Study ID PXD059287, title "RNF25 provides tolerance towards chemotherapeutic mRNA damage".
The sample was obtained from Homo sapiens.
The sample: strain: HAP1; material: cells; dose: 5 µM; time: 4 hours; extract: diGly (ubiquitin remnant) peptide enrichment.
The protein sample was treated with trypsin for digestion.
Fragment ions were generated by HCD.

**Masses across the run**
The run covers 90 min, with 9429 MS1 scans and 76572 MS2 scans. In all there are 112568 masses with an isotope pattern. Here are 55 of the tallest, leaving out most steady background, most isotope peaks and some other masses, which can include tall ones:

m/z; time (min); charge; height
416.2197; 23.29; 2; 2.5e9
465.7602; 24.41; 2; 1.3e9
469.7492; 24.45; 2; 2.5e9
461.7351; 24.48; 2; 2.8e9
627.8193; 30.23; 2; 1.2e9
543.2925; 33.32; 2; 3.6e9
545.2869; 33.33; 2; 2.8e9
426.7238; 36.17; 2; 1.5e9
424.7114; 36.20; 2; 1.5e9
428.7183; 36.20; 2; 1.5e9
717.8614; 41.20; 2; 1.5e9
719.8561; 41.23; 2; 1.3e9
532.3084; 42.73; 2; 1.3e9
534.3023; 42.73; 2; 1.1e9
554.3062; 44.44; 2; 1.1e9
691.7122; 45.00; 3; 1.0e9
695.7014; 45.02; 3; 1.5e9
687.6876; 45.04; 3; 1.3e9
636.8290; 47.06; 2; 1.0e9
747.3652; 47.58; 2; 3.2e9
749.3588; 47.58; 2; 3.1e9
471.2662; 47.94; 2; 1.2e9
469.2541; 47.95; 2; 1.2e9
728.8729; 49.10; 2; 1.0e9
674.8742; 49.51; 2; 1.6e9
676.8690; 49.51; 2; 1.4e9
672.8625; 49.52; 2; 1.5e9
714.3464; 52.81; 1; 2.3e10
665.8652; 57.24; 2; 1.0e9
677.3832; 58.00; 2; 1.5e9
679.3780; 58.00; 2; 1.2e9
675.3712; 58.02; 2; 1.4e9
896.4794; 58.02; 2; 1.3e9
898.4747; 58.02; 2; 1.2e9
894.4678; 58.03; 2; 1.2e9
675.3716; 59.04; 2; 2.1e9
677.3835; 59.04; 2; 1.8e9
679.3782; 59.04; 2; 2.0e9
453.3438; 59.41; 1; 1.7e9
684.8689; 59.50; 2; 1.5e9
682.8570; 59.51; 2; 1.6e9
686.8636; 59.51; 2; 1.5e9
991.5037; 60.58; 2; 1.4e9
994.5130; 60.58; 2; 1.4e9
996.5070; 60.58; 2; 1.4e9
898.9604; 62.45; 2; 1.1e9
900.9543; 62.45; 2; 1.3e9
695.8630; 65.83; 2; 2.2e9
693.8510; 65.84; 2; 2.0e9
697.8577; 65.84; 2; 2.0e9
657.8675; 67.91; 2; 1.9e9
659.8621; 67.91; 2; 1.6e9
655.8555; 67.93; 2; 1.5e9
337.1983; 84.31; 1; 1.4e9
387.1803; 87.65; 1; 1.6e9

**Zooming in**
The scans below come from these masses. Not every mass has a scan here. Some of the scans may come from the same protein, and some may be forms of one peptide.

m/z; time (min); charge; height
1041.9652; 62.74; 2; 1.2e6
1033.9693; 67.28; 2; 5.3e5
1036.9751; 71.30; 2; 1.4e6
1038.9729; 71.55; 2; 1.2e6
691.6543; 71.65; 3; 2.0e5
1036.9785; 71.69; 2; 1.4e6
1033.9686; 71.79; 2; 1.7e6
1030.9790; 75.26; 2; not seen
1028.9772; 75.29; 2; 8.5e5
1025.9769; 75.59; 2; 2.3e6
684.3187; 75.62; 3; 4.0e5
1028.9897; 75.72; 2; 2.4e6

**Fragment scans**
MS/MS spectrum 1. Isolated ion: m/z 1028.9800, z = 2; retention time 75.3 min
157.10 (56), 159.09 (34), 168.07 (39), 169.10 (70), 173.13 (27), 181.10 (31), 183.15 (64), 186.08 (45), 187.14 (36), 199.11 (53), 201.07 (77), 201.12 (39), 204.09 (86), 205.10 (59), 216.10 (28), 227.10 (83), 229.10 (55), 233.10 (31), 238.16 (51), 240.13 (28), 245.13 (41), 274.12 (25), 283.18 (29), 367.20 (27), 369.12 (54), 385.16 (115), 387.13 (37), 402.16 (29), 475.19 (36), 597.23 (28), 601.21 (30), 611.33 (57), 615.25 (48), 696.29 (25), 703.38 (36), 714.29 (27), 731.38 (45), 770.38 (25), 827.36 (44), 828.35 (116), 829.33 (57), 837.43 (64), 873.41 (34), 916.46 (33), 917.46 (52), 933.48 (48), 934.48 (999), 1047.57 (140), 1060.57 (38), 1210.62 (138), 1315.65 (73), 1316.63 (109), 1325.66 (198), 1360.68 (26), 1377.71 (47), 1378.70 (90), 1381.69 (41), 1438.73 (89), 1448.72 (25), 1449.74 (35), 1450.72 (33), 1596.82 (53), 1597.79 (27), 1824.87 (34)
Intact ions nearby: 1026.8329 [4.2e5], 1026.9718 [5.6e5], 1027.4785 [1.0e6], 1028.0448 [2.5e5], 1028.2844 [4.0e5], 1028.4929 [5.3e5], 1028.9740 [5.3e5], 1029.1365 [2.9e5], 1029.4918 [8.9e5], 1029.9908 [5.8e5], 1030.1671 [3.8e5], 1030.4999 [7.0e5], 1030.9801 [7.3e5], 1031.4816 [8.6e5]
Identified fragments: 238.16 y2 +GR[+6.0201]; 367.20 y3 +E; 611.33 y5 +MI; 837.43 y7 +PE; 934.48 y8 +P; 1047.57 y9 +L; 1210.62 y10 +Y; 1325.66 y11 +D; 1438.73 y12 +L; 1596.82 y14 +GT; 1824.87 y15 +C[+125.0477]; 233.10 b2 +TM; 916.46 y8-18; 917.46 y8-17; 601.21 b5-18; 714.29 b6-18; 829.33 b7-18; 205.10 a2; 199.11 int PE-28; 227.10 int PE; 369.12 int C[+125.0477]GT-18; 387.13 int C[+125.0477]GT
Match: TMC[+125.0477]GTLDYLPPEMIEGR[+6.0201], probable, 90%
Protein: Aurora kinase B (AURKB, Q96GD4) (or a close relative)

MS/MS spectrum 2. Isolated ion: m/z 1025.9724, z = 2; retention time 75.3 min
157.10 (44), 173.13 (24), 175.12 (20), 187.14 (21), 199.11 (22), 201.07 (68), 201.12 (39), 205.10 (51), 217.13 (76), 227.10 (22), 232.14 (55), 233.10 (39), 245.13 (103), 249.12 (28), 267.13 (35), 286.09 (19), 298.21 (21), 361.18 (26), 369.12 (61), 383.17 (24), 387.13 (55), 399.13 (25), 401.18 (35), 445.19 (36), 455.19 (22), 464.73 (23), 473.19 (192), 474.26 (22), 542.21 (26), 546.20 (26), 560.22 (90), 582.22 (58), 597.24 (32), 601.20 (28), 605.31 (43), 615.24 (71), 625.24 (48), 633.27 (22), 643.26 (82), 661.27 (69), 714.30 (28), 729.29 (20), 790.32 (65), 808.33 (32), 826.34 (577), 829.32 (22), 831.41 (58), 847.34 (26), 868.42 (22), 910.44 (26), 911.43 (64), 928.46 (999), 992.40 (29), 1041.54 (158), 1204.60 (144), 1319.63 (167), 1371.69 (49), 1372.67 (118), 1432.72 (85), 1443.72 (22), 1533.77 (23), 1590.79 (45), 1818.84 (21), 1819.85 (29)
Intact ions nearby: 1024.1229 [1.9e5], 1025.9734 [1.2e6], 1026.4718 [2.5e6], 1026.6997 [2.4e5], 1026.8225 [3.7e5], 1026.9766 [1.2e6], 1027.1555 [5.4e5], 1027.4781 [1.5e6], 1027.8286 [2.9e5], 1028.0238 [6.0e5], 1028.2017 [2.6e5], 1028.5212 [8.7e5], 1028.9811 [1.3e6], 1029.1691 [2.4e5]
Compared with scan 1, the neutral mass is about 6.02 Da lighter. Recurring here: that scan's b2. Moved by the same mass: scan 1's y2 to 232.14, y3 to 361.18, y5 to 605.31, y7 to 831.41, y8 to 928.46.
Identified fragments: 175.12 y1 +R; 232.14 y2 +G; 361.18 y3 +E; 474.26 y4 +I; 605.31 y5 +M; 831.41 y7 +PE; 928.46 y8 +P; 464.73 y8^2; 1041.54 y9 +L; 1204.60 y10 +Y; 1319.63 y11 +D; 1432.72 y12 +L; 1533.77 y13 +T; 1590.79 y14 +G; 1818.84 y15 +C[+125.0477]; 233.10 b2 +TM; 847.34 b7; 910.44 y8-18; 911.43 y8-17; 714.30 b6-18; 829.32 b7-18; 992.40 b8-18; 205.10 a2; 199.11 int PE-28; 227.10 int PE; 286.09 int C[+125.0477]G; 369.12 int C[+125.0477]GT-18; 387.13 int C[+125.0477]GT; 1819.85 y15 13C
Match: TMC[+125.0477]GTLDYLPPEMIEGR, probable, 90%
Protein: Aurora kinase B (AURKB, Q96GD4) (or a close relative)

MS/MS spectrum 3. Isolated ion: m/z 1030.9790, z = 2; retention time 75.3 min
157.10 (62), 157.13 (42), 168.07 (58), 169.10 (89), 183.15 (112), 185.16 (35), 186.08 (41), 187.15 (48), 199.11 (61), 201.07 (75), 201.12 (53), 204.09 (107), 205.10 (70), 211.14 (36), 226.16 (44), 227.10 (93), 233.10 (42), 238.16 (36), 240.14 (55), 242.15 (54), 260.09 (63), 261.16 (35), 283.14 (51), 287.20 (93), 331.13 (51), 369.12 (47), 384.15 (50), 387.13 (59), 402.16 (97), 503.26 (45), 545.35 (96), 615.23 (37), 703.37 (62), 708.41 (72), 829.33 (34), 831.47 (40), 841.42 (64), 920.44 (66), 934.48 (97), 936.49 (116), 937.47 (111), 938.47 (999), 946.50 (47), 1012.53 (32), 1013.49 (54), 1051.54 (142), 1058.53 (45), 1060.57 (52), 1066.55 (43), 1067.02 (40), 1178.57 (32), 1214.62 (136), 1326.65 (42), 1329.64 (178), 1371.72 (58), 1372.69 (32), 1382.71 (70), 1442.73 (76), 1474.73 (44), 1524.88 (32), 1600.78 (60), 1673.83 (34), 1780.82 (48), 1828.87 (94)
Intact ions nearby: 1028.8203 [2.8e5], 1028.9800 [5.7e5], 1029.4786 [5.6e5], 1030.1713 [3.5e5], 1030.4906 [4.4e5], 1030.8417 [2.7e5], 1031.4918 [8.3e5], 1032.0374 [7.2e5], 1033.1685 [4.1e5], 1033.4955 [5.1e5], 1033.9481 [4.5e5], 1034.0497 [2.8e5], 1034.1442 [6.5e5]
Relative to scan 2, this peptide measures about 10.01 Da heavier. Recurring here: scan 2's b2. Moved by the same mass: that scan's y2 to 242.15, y7 to 841.42, y8 to 938.47, y9 to 1051.54, y10 to 1214.62.
Identified fragments: 242.15 y2 +GR[+10.0083]; 841.42 y7; 938.47 y8 +P; 1051.54 y9 +L; 1214.62 y10 +Y; 1329.64 y11 +D; 1442.73 y12 +L; 1600.78 y14 +GT; 1828.87 y15 +C[+125.0477]; 233.10 b2 +TM; 920.44 y8-18; 829.33 b7-18; 205.10 a2; 183.15 int LP-28; 199.11 int PE-28; 211.14 int LP; 227.10 int PE; 369.12 int C[+125.0477]GT-18; 387.13 int C[+125.0477]GT
Match: TMC[+125.0477]GTLDYLPPEMIEGR[+10.0083], probable, 90%
Protein: Aurora kinase B (AURKB, Q96GD4) (or a close relative)

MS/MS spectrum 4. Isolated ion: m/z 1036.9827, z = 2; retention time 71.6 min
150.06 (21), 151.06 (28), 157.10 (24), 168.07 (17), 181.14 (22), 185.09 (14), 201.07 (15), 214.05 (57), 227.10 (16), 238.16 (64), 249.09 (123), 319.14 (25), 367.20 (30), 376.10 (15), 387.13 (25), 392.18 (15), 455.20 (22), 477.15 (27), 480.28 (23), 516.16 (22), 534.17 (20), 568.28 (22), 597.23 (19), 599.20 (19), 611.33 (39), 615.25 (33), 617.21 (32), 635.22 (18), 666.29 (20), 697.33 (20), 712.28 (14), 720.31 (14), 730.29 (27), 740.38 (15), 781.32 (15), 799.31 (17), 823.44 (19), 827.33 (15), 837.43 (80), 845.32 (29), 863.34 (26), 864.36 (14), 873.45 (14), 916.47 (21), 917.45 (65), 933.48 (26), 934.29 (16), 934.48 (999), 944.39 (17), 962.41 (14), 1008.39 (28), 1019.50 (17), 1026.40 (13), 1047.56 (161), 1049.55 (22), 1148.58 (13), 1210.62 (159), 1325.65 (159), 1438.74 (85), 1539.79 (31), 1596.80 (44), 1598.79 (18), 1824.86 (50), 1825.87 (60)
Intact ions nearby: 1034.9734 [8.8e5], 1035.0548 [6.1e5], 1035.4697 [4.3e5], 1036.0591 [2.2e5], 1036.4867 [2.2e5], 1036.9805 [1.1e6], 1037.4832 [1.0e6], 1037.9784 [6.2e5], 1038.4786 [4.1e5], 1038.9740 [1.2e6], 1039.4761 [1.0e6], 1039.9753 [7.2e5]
Compared with scan 1, this peptide measures about 16.01 Da heavier. Recurring here: that scan's y7, y8, y9, y10, y11, y12, y14 and y15.
Identified fragments: 181.14 y1 +R[+6.0201]; 238.16 y2 +G; 367.20 y3 +E; 480.28 y4 +I; 611.33 y5 +M; 740.38 y6 +E; 837.43 y7 +P; 934.48 y8 +P; 1047.56 y9 +L; 1210.62 y10 +Y; 1325.65 y11 +D; 1438.74 y12 +L; 1539.79 y13 +T; 1596.80 y14 +G; 1824.86 y15 +C[+125.0477]; 249.09 b2 +TM[+15.9949]; 477.15 b3 +C[+125.0477]; 534.17 b4 +G; 635.22 b5 +T; 863.34 b7 +LD; 1026.40 b8 +Y; 916.47 y8-18; 917.45 y8-17; 185.09 b2-64; 516.16 b4-18; 617.21 b5-18; 730.29 b6-18; 845.32 b7-18; 1008.39 b8-18; 227.10 int PE; 376.10 int M[+15.9949]C[+125.0477]; 387.13 int C[+125.0477]GT; 392.18 int LDY; 455.20 int PPEM; 568.28 int PPEMI; 1825.87 y15 13C
Match: TM[+15.9949]C[+125.0477]GTLDYLPPEMIEGR[+6.0201], probable, 90%
Protein: Aurora kinase B (AURKB, Q96GD4) (or a close relative)

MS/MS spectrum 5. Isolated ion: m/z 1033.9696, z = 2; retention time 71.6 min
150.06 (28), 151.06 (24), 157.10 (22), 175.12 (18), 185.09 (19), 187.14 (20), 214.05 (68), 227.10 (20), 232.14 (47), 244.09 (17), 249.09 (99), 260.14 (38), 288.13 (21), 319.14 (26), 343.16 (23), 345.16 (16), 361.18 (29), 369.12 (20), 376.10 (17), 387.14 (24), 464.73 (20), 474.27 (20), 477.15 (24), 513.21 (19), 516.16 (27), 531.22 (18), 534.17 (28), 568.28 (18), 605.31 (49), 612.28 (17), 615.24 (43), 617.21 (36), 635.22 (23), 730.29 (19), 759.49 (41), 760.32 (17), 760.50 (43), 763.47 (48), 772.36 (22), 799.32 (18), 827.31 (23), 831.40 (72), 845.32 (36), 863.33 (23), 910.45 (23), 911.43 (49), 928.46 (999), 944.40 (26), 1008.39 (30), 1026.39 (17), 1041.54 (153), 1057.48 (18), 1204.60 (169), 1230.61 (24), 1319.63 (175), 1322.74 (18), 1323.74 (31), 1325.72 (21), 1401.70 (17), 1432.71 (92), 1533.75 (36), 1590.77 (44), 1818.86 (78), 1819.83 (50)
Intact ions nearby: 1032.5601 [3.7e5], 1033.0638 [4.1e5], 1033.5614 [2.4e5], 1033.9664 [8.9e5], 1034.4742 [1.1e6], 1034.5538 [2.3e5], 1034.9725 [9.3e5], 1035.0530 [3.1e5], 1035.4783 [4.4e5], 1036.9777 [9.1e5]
Relative to scan 4, this peptide measures about 6.03 Da lighter. The peaks in common include scan 4's b2, b3, b4, b5, b7 and b8. Moved by the same mass: that scan's y2 to 232.14, y3 to 361.18, y4 to 474.27, y5 to 605.31, y7 to 831.40.
Identified fragments: 175.12 y1 +R; 232.14 y2 +G; 361.18 y3 +E; 474.27 y4 +I; 605.31 y5 +M; 831.40 y7 +PE; 928.46 y8 +P; 464.73 y8^2; 1041.54 y9 +L; 1204.60 y10 +Y; 1319.63 y11 +D; 1432.71 y12 +L; 1533.75 y13 +T; 1590.77 y14 +G; 1818.86 y15 +C[+125.0477]; 249.09 b2 +TM[+15.9949]; 477.15 b3 +C[+125.0477]; 534.17 b4 +G; 635.22 b5 +T; 863.33 b7 +LD; 1026.39 b8 +Y; 910.45 y8-18; 911.43 y8-17; 185.09 b2-64; 516.16 b4-18; 617.21 b5-18; 730.29 b6-18; 845.32 b7-18; 1008.39 b8-18; 227.10 int PE; 369.12 int C[+125.0477]GT-18; 376.10 int M[+15.9949]C[+125.0477]; 387.14 int C[+125.0477]GT; 568.28 int PPEMI
Match: TM[+15.9949]C[+125.0477]GTLDYLPPEMIEGR, probable, 90%
Protein: Aurora kinase B (AURKB, Q96GD4) (or a close relative)

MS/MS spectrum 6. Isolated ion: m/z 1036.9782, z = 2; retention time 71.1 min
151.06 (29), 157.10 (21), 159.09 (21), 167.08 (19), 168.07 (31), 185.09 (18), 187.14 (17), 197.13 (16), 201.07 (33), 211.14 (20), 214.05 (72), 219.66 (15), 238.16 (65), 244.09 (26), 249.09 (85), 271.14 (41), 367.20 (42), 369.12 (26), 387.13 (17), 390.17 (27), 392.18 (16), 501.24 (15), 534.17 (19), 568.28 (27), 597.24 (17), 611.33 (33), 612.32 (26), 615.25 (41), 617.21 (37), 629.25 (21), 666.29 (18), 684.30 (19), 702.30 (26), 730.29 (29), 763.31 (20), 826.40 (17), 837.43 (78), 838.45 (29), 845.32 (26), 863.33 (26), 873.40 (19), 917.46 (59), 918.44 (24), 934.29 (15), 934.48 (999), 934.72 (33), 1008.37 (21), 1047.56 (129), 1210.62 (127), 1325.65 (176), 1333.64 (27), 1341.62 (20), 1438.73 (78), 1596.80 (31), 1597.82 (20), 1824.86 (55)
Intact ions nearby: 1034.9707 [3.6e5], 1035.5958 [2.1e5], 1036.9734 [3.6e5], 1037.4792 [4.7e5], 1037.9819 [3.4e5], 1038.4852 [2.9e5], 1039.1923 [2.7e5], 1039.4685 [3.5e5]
The same precursor as scan 4 and at about the same time. The peaks in common include that scan's y7, y8, y9, y10, y11, y12, y14 and y15.
Identified fragments: 238.16 y2 +GR[+6.0201]; 367.20 y3 +E; 611.33 y5 +MI; 837.43 y7 +PE; 934.48 y8 +P; 1047.56 y9 +L; 1210.62 y10 +Y; 1325.65 y11 +D; 1438.73 y12 +L; 1596.80 y14 +GT; 1824.86 y15 +C[+125.0477]; 249.09 b2 +TM[+15.9949]; 534.17 b4 +C[+125.0477]G; 863.33 b7 +TLD; 917.46 y8-17; 185.09 b2-64; 617.21 b5-18; 730.29 b6-18; 845.32 b7-18; 1008.37 b8-18; 211.14 int LP; 369.12 int C[+125.0477]GT-18; 387.13 int C[+125.0477]GT; 568.28 int PPEMI
Match: TM[+15.9949]C[+125.0477]GTLDYLPPEMIEGR[+6.0201], probable, 90%
Protein: Aurora kinase B (AURKB, Q96GD4) (or a close relative)

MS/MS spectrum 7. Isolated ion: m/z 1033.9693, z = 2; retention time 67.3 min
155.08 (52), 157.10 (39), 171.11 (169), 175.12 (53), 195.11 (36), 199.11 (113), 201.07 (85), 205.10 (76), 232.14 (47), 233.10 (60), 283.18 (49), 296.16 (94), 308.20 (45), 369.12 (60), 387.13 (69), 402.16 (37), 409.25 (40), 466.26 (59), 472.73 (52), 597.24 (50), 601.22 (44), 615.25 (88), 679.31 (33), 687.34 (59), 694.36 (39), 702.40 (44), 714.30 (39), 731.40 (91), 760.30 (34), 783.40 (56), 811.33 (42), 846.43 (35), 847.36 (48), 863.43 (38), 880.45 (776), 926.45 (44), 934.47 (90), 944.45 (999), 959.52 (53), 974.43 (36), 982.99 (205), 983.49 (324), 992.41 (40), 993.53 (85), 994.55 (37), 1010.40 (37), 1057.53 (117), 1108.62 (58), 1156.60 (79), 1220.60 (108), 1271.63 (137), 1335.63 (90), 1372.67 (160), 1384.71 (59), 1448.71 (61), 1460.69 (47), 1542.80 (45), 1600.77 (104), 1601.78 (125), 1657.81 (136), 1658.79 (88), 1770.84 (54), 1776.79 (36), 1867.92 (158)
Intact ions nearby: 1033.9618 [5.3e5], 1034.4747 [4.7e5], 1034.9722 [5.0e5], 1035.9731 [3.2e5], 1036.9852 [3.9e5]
Compared with scan 2, the neutral mass is about 15.99 Da heavier. Shared peaks include scan 2's b2, y1 and y2. Shifted by that mass, divided by the ion's charge: scan 2's y8 to 944.45, y8^2 to 472.73, y9 to 1057.53, y10 to 1220.60, y11 to 1335.63.
Identified fragments: 175.12 y1 +R; 232.14 y2 +G; 944.45 y8; 472.73 y8^2; 1057.53 y9 +L; 1220.60 y10 +Y; 1335.63 y11 +D; 1448.71 y12 +L; 233.10 b2 +TM; 1010.40 b8; 783.40 y7-64; 880.45 y8-64; 926.45 y8-18; 1156.60 y10-64; 1271.63 y11-64; 1384.71 y12-64; 1770.84 y15-64; 601.22 b5-18; 714.30 b6-18; 205.10 a2; 308.20 int LPP
Match: TMC[+125.0477]GTLDYLPPEM[+15.9949]IEGR, probable, 90%
Protein: Aurora kinase B (AURKB, Q96GD4) (or a close relative)
Probable co-eluting peptide: TPPLGPMPNSDIDLSNLER (2+, m/z 1033.52): 199.11 b2; 296.16 b3; 409.25 b4; 466.26 b5; 694.36 b7; 731.40 y6; 1372.67 y12; 1600.77 y14; 1867.92 y17

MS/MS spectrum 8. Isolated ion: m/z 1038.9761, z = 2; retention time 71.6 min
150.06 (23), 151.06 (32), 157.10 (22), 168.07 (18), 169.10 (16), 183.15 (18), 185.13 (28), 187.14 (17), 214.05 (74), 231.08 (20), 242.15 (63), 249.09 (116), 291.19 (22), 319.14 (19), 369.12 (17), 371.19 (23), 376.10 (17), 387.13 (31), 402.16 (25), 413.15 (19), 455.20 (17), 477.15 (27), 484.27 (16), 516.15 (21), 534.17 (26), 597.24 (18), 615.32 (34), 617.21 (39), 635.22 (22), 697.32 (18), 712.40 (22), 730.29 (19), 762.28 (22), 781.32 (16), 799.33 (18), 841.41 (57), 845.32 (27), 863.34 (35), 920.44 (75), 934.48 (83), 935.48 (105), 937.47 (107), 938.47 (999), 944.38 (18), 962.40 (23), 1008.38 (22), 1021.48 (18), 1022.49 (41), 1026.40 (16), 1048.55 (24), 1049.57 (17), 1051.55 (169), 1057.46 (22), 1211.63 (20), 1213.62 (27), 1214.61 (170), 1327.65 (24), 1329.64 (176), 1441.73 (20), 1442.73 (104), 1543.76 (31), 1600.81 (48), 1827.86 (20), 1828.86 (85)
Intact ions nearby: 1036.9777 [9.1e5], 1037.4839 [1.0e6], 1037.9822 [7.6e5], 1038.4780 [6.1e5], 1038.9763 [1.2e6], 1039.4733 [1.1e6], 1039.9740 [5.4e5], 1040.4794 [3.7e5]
Compared with scan 5, the neutral mass is about 10.01 Da heavier. Recurring here: scan 5's b2, b3, b4, b5, b7 and b8. Shifted by that mass: scan 5's y1 to 185.13, y2 to 242.15, y3 to 371.19, y4 to 484.27, y5 to 615.32.
Identified fragments: 185.13 y1 +R[+10.0083]; 242.15 y2 +G; 371.19 y3 +E; 484.27 y4 +I; 615.32 y5 +M; 841.41 y7 +PE; 938.47 y8 +P; 1051.55 y9 +L; 1214.61 y10 +Y; 1329.64 y11 +D; 1442.73 y12 +L; 1543.76 y13 +T; 1600.81 y14 +G; 1828.86 y15 +C[+125.0477]; 249.09 b2 +TM[+15.9949]; 477.15 b3 +C[+125.0477]; 534.17 b4 +G; 635.22 b5 +T; 863.34 b7 +LD; 1026.40 b8 +Y; 920.44 y8-18; 231.08 b2-18; 413.15 b3-64; 516.15 b4-18; 617.21 b5-18; 730.29 b6-18; 799.33 b7-64; 845.32 b7-18; 1008.38 b8-18; 369.12 int C[+125.0477]GT-18; 376.10 int M[+15.9949]C[+125.0477]; 387.13 int C[+125.0477]GT; 455.20 int PPEM; 697.32 int PPEMIE
Match: TM[+15.9949]C[+125.0477]GTLDYLPPEMIEGR[+10.0083], probable, 90%
Protein: Aurora kinase B (AURKB, Q96GD4) (or a close relative)

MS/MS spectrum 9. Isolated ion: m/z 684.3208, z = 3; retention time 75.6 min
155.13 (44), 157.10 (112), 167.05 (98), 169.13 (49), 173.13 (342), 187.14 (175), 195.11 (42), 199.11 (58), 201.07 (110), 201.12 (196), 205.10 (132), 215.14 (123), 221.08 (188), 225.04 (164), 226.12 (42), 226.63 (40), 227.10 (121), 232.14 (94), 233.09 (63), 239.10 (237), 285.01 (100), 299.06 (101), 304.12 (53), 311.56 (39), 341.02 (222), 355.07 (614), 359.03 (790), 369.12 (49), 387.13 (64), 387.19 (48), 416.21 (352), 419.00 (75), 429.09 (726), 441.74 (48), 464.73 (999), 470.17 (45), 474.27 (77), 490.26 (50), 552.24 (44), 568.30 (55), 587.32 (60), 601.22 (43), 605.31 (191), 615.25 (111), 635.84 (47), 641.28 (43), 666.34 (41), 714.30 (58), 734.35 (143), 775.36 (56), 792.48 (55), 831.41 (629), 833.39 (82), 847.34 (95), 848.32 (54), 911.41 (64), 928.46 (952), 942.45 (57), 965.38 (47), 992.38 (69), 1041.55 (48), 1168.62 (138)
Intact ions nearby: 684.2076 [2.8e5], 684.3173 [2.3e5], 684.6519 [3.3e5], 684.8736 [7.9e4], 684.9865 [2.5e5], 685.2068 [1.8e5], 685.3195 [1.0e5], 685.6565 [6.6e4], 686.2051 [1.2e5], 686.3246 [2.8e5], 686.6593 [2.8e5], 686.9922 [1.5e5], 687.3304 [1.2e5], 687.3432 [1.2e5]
The same neutral mass as scan 2, in a different charge state and at about the same time. The peaks in common include that scan's b7, y2, y4, y5, y7, y8, y8^2 and y9.
Identified fragments: 232.14 y2 +GR; 474.27 y4 +IE; 605.31 y5 +M; 734.35 y6 +E; 831.41 y7 +P; 416.21 y7^2; 928.46 y8 +P; 464.73 y8^2; 1041.55 y9 +L; 233.09 b2 +TM; 847.34 b7; 601.22 b5-18; 714.30 b6-18; 992.38 b8-18; 205.10 a2; 369.12 int C[+125.0477]GT-18; 387.13 int C[+125.0477]GT; 387.19 int GTLD
Match: TMC[+125.0477]GTLDYLPPEMIEGR, probable, 90%
Protein: Aurora kinase B (AURKB, Q96GD4) (or a close relative)

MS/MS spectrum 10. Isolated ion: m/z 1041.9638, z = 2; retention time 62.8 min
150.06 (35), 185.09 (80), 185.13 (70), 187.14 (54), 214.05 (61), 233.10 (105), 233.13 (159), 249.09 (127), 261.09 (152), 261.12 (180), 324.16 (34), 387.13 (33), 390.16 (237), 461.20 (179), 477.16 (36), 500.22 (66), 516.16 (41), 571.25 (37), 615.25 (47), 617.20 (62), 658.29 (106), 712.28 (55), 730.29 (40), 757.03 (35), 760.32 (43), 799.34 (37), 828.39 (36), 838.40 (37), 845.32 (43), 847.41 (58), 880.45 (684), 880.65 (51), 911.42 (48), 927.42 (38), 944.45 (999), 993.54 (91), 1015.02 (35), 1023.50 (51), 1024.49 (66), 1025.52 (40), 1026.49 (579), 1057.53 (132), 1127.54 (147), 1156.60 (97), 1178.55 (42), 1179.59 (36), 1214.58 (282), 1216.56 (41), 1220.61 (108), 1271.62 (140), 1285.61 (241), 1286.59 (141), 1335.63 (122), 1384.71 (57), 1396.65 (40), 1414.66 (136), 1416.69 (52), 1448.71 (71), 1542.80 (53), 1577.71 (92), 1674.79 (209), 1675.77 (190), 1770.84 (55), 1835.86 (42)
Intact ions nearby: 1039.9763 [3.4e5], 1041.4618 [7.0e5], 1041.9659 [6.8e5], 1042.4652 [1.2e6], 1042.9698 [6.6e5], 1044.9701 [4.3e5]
Compared with scan 5, the neutral mass is about 15.99 Da heavier. Recurring here: that scan's b2 and b3. Shifted by that mass: that scan's y8 to 944.45, y9 to 1057.53, y10 to 1220.61, y11 to 1335.63, y12 to 1448.71.
Identified fragments: 847.41 y7; 944.45 y8 +P; 1057.53 y9 +L; 1220.61 y10 +Y; 1335.63 y11 +D; 1448.71 y12 +L; 249.09 b2 +TM[+15.9949]; 477.16 b3 +C[+125.0477]; 880.45 y8-64; 927.42 y8-17; 993.54 y9-64; 1156.60 y10-64; 1384.71 y12-64; 1770.84 y15-64; 185.09 b2-64; 516.16 b4-18; 617.20 b5-18; 730.29 b6-18; 799.34 b7-64; 845.32 b7-18; 387.13 int C[+125.0477]GT; 500.22 int C[+125.0477]GTL
Match: TM[+15.9949]C[+125.0477]GTLDYLPPEM[+15.9949]IEGR, probable, 90%
Protein: Aurora kinase B (AURKB, Q96GD4) (or a close relative)

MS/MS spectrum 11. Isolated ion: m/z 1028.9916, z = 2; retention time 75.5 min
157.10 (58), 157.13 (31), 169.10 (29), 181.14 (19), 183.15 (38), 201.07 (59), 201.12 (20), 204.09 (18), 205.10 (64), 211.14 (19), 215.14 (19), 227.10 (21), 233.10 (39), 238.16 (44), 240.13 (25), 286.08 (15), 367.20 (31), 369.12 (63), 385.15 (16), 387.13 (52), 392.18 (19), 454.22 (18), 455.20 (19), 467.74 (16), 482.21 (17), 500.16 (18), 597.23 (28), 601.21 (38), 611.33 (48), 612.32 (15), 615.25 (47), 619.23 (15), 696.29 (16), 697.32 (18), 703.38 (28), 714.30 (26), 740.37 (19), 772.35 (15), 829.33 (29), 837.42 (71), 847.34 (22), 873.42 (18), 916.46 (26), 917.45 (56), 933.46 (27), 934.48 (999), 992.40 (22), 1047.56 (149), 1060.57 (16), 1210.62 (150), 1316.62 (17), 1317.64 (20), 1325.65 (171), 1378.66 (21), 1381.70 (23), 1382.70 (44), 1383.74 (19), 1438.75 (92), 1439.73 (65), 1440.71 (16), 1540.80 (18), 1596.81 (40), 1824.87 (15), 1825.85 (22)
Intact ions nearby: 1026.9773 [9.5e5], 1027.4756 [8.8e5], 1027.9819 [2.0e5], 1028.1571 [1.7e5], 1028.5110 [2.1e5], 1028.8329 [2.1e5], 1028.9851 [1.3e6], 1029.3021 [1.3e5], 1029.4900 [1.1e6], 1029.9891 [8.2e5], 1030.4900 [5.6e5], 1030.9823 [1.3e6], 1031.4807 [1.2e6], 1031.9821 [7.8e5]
The same precursor as scan 1 and at about the same time. The peaks in common include scan 1's y7, y8, y9, y10, y11, y12, y14 and y15.
Identified fragments: 181.14 y1 +R[+6.0201]; 238.16 y2 +G; 367.20 y3 +E; 611.33 y5 +MI; 740.37 y6 +E; 837.42 y7 +P; 934.48 y8 +P; 467.74 y8^2; 1047.56 y9 +L; 1210.62 y10 +Y; 1325.65 y11 +D; 1438.75 y12 +L; 1596.81 y14 +GT; 1824.87 y15 +C[+125.0477]; 233.10 b2 +TM; 619.23 b5 +C[+125.0477]GT; 847.34 b7 +LD; 916.46 y8-18; 917.45 y8-17; 500.16 b4-18; 601.21 b5-18; 714.30 b6-18; 829.33 b7-18; 992.40 b8-18; 205.10 a2; 183.15 int LP-28; 211.14 int LP; 215.14 int TL; 227.10 int PE; 286.08 int C[+125.0477]G; 369.12 int C[+125.0477]GT-18; 387.13 int C[+125.0477]GT; 392.18 int LDY; 455.20 int PPEM; 697.32 int PPEMIE
Match: TMC[+125.0477]GTLDYLPPEMIEGR[+6.0201], probable, 90%
Protein: Aurora kinase B (AURKB, Q96GD4) (or a close relative)

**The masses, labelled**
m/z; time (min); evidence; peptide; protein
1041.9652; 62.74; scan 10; TM[+15.9949]C[+125.0477]GTLDYLPPEM[+15.9949]IEGR; AURKB (or a close relative)
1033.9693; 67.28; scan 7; TMC[+125.0477]GTLDYLPPEM[+15.9949]IEGR; AURKB (or a close relative)
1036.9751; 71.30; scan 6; TM[+15.9949]C[+125.0477]GTLDYLPPEMIEGR[+6.0201]; AURKB (or a close relative)
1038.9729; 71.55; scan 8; TM[+15.9949]C[+125.0477]GTLDYLPPEMIEGR[+10.0083]; AURKB (or a close relative)
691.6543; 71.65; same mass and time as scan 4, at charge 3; TM[+15.9949]C[+125.0477]GTLDYLPPEMIEGR[+6.0201]; AURKB (or a close relative)
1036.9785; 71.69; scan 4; TM[+15.9949]C[+125.0477]GTLDYLPPEMIEGR[+6.0201]; AURKB (or a close relative)
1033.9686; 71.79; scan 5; TM[+15.9949]C[+125.0477]GTLDYLPPEMIEGR; AURKB (or a close relative)
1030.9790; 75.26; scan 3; TMC[+125.0477]GTLDYLPPEMIEGR[+10.0083]; AURKB (or a close relative)
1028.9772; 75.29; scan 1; TMC[+125.0477]GTLDYLPPEMIEGR[+6.0201]; AURKB (or a close relative)
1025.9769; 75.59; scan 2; TMC[+125.0477]GTLDYLPPEMIEGR; AURKB (or a close relative)
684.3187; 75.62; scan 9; TMC[+125.0477]GTLDYLPPEMIEGR; AURKB (or a close relative)
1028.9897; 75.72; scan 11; TMC[+125.0477]GTLDYLPPEMIEGR[+6.0201]; AURKB (or a close relative)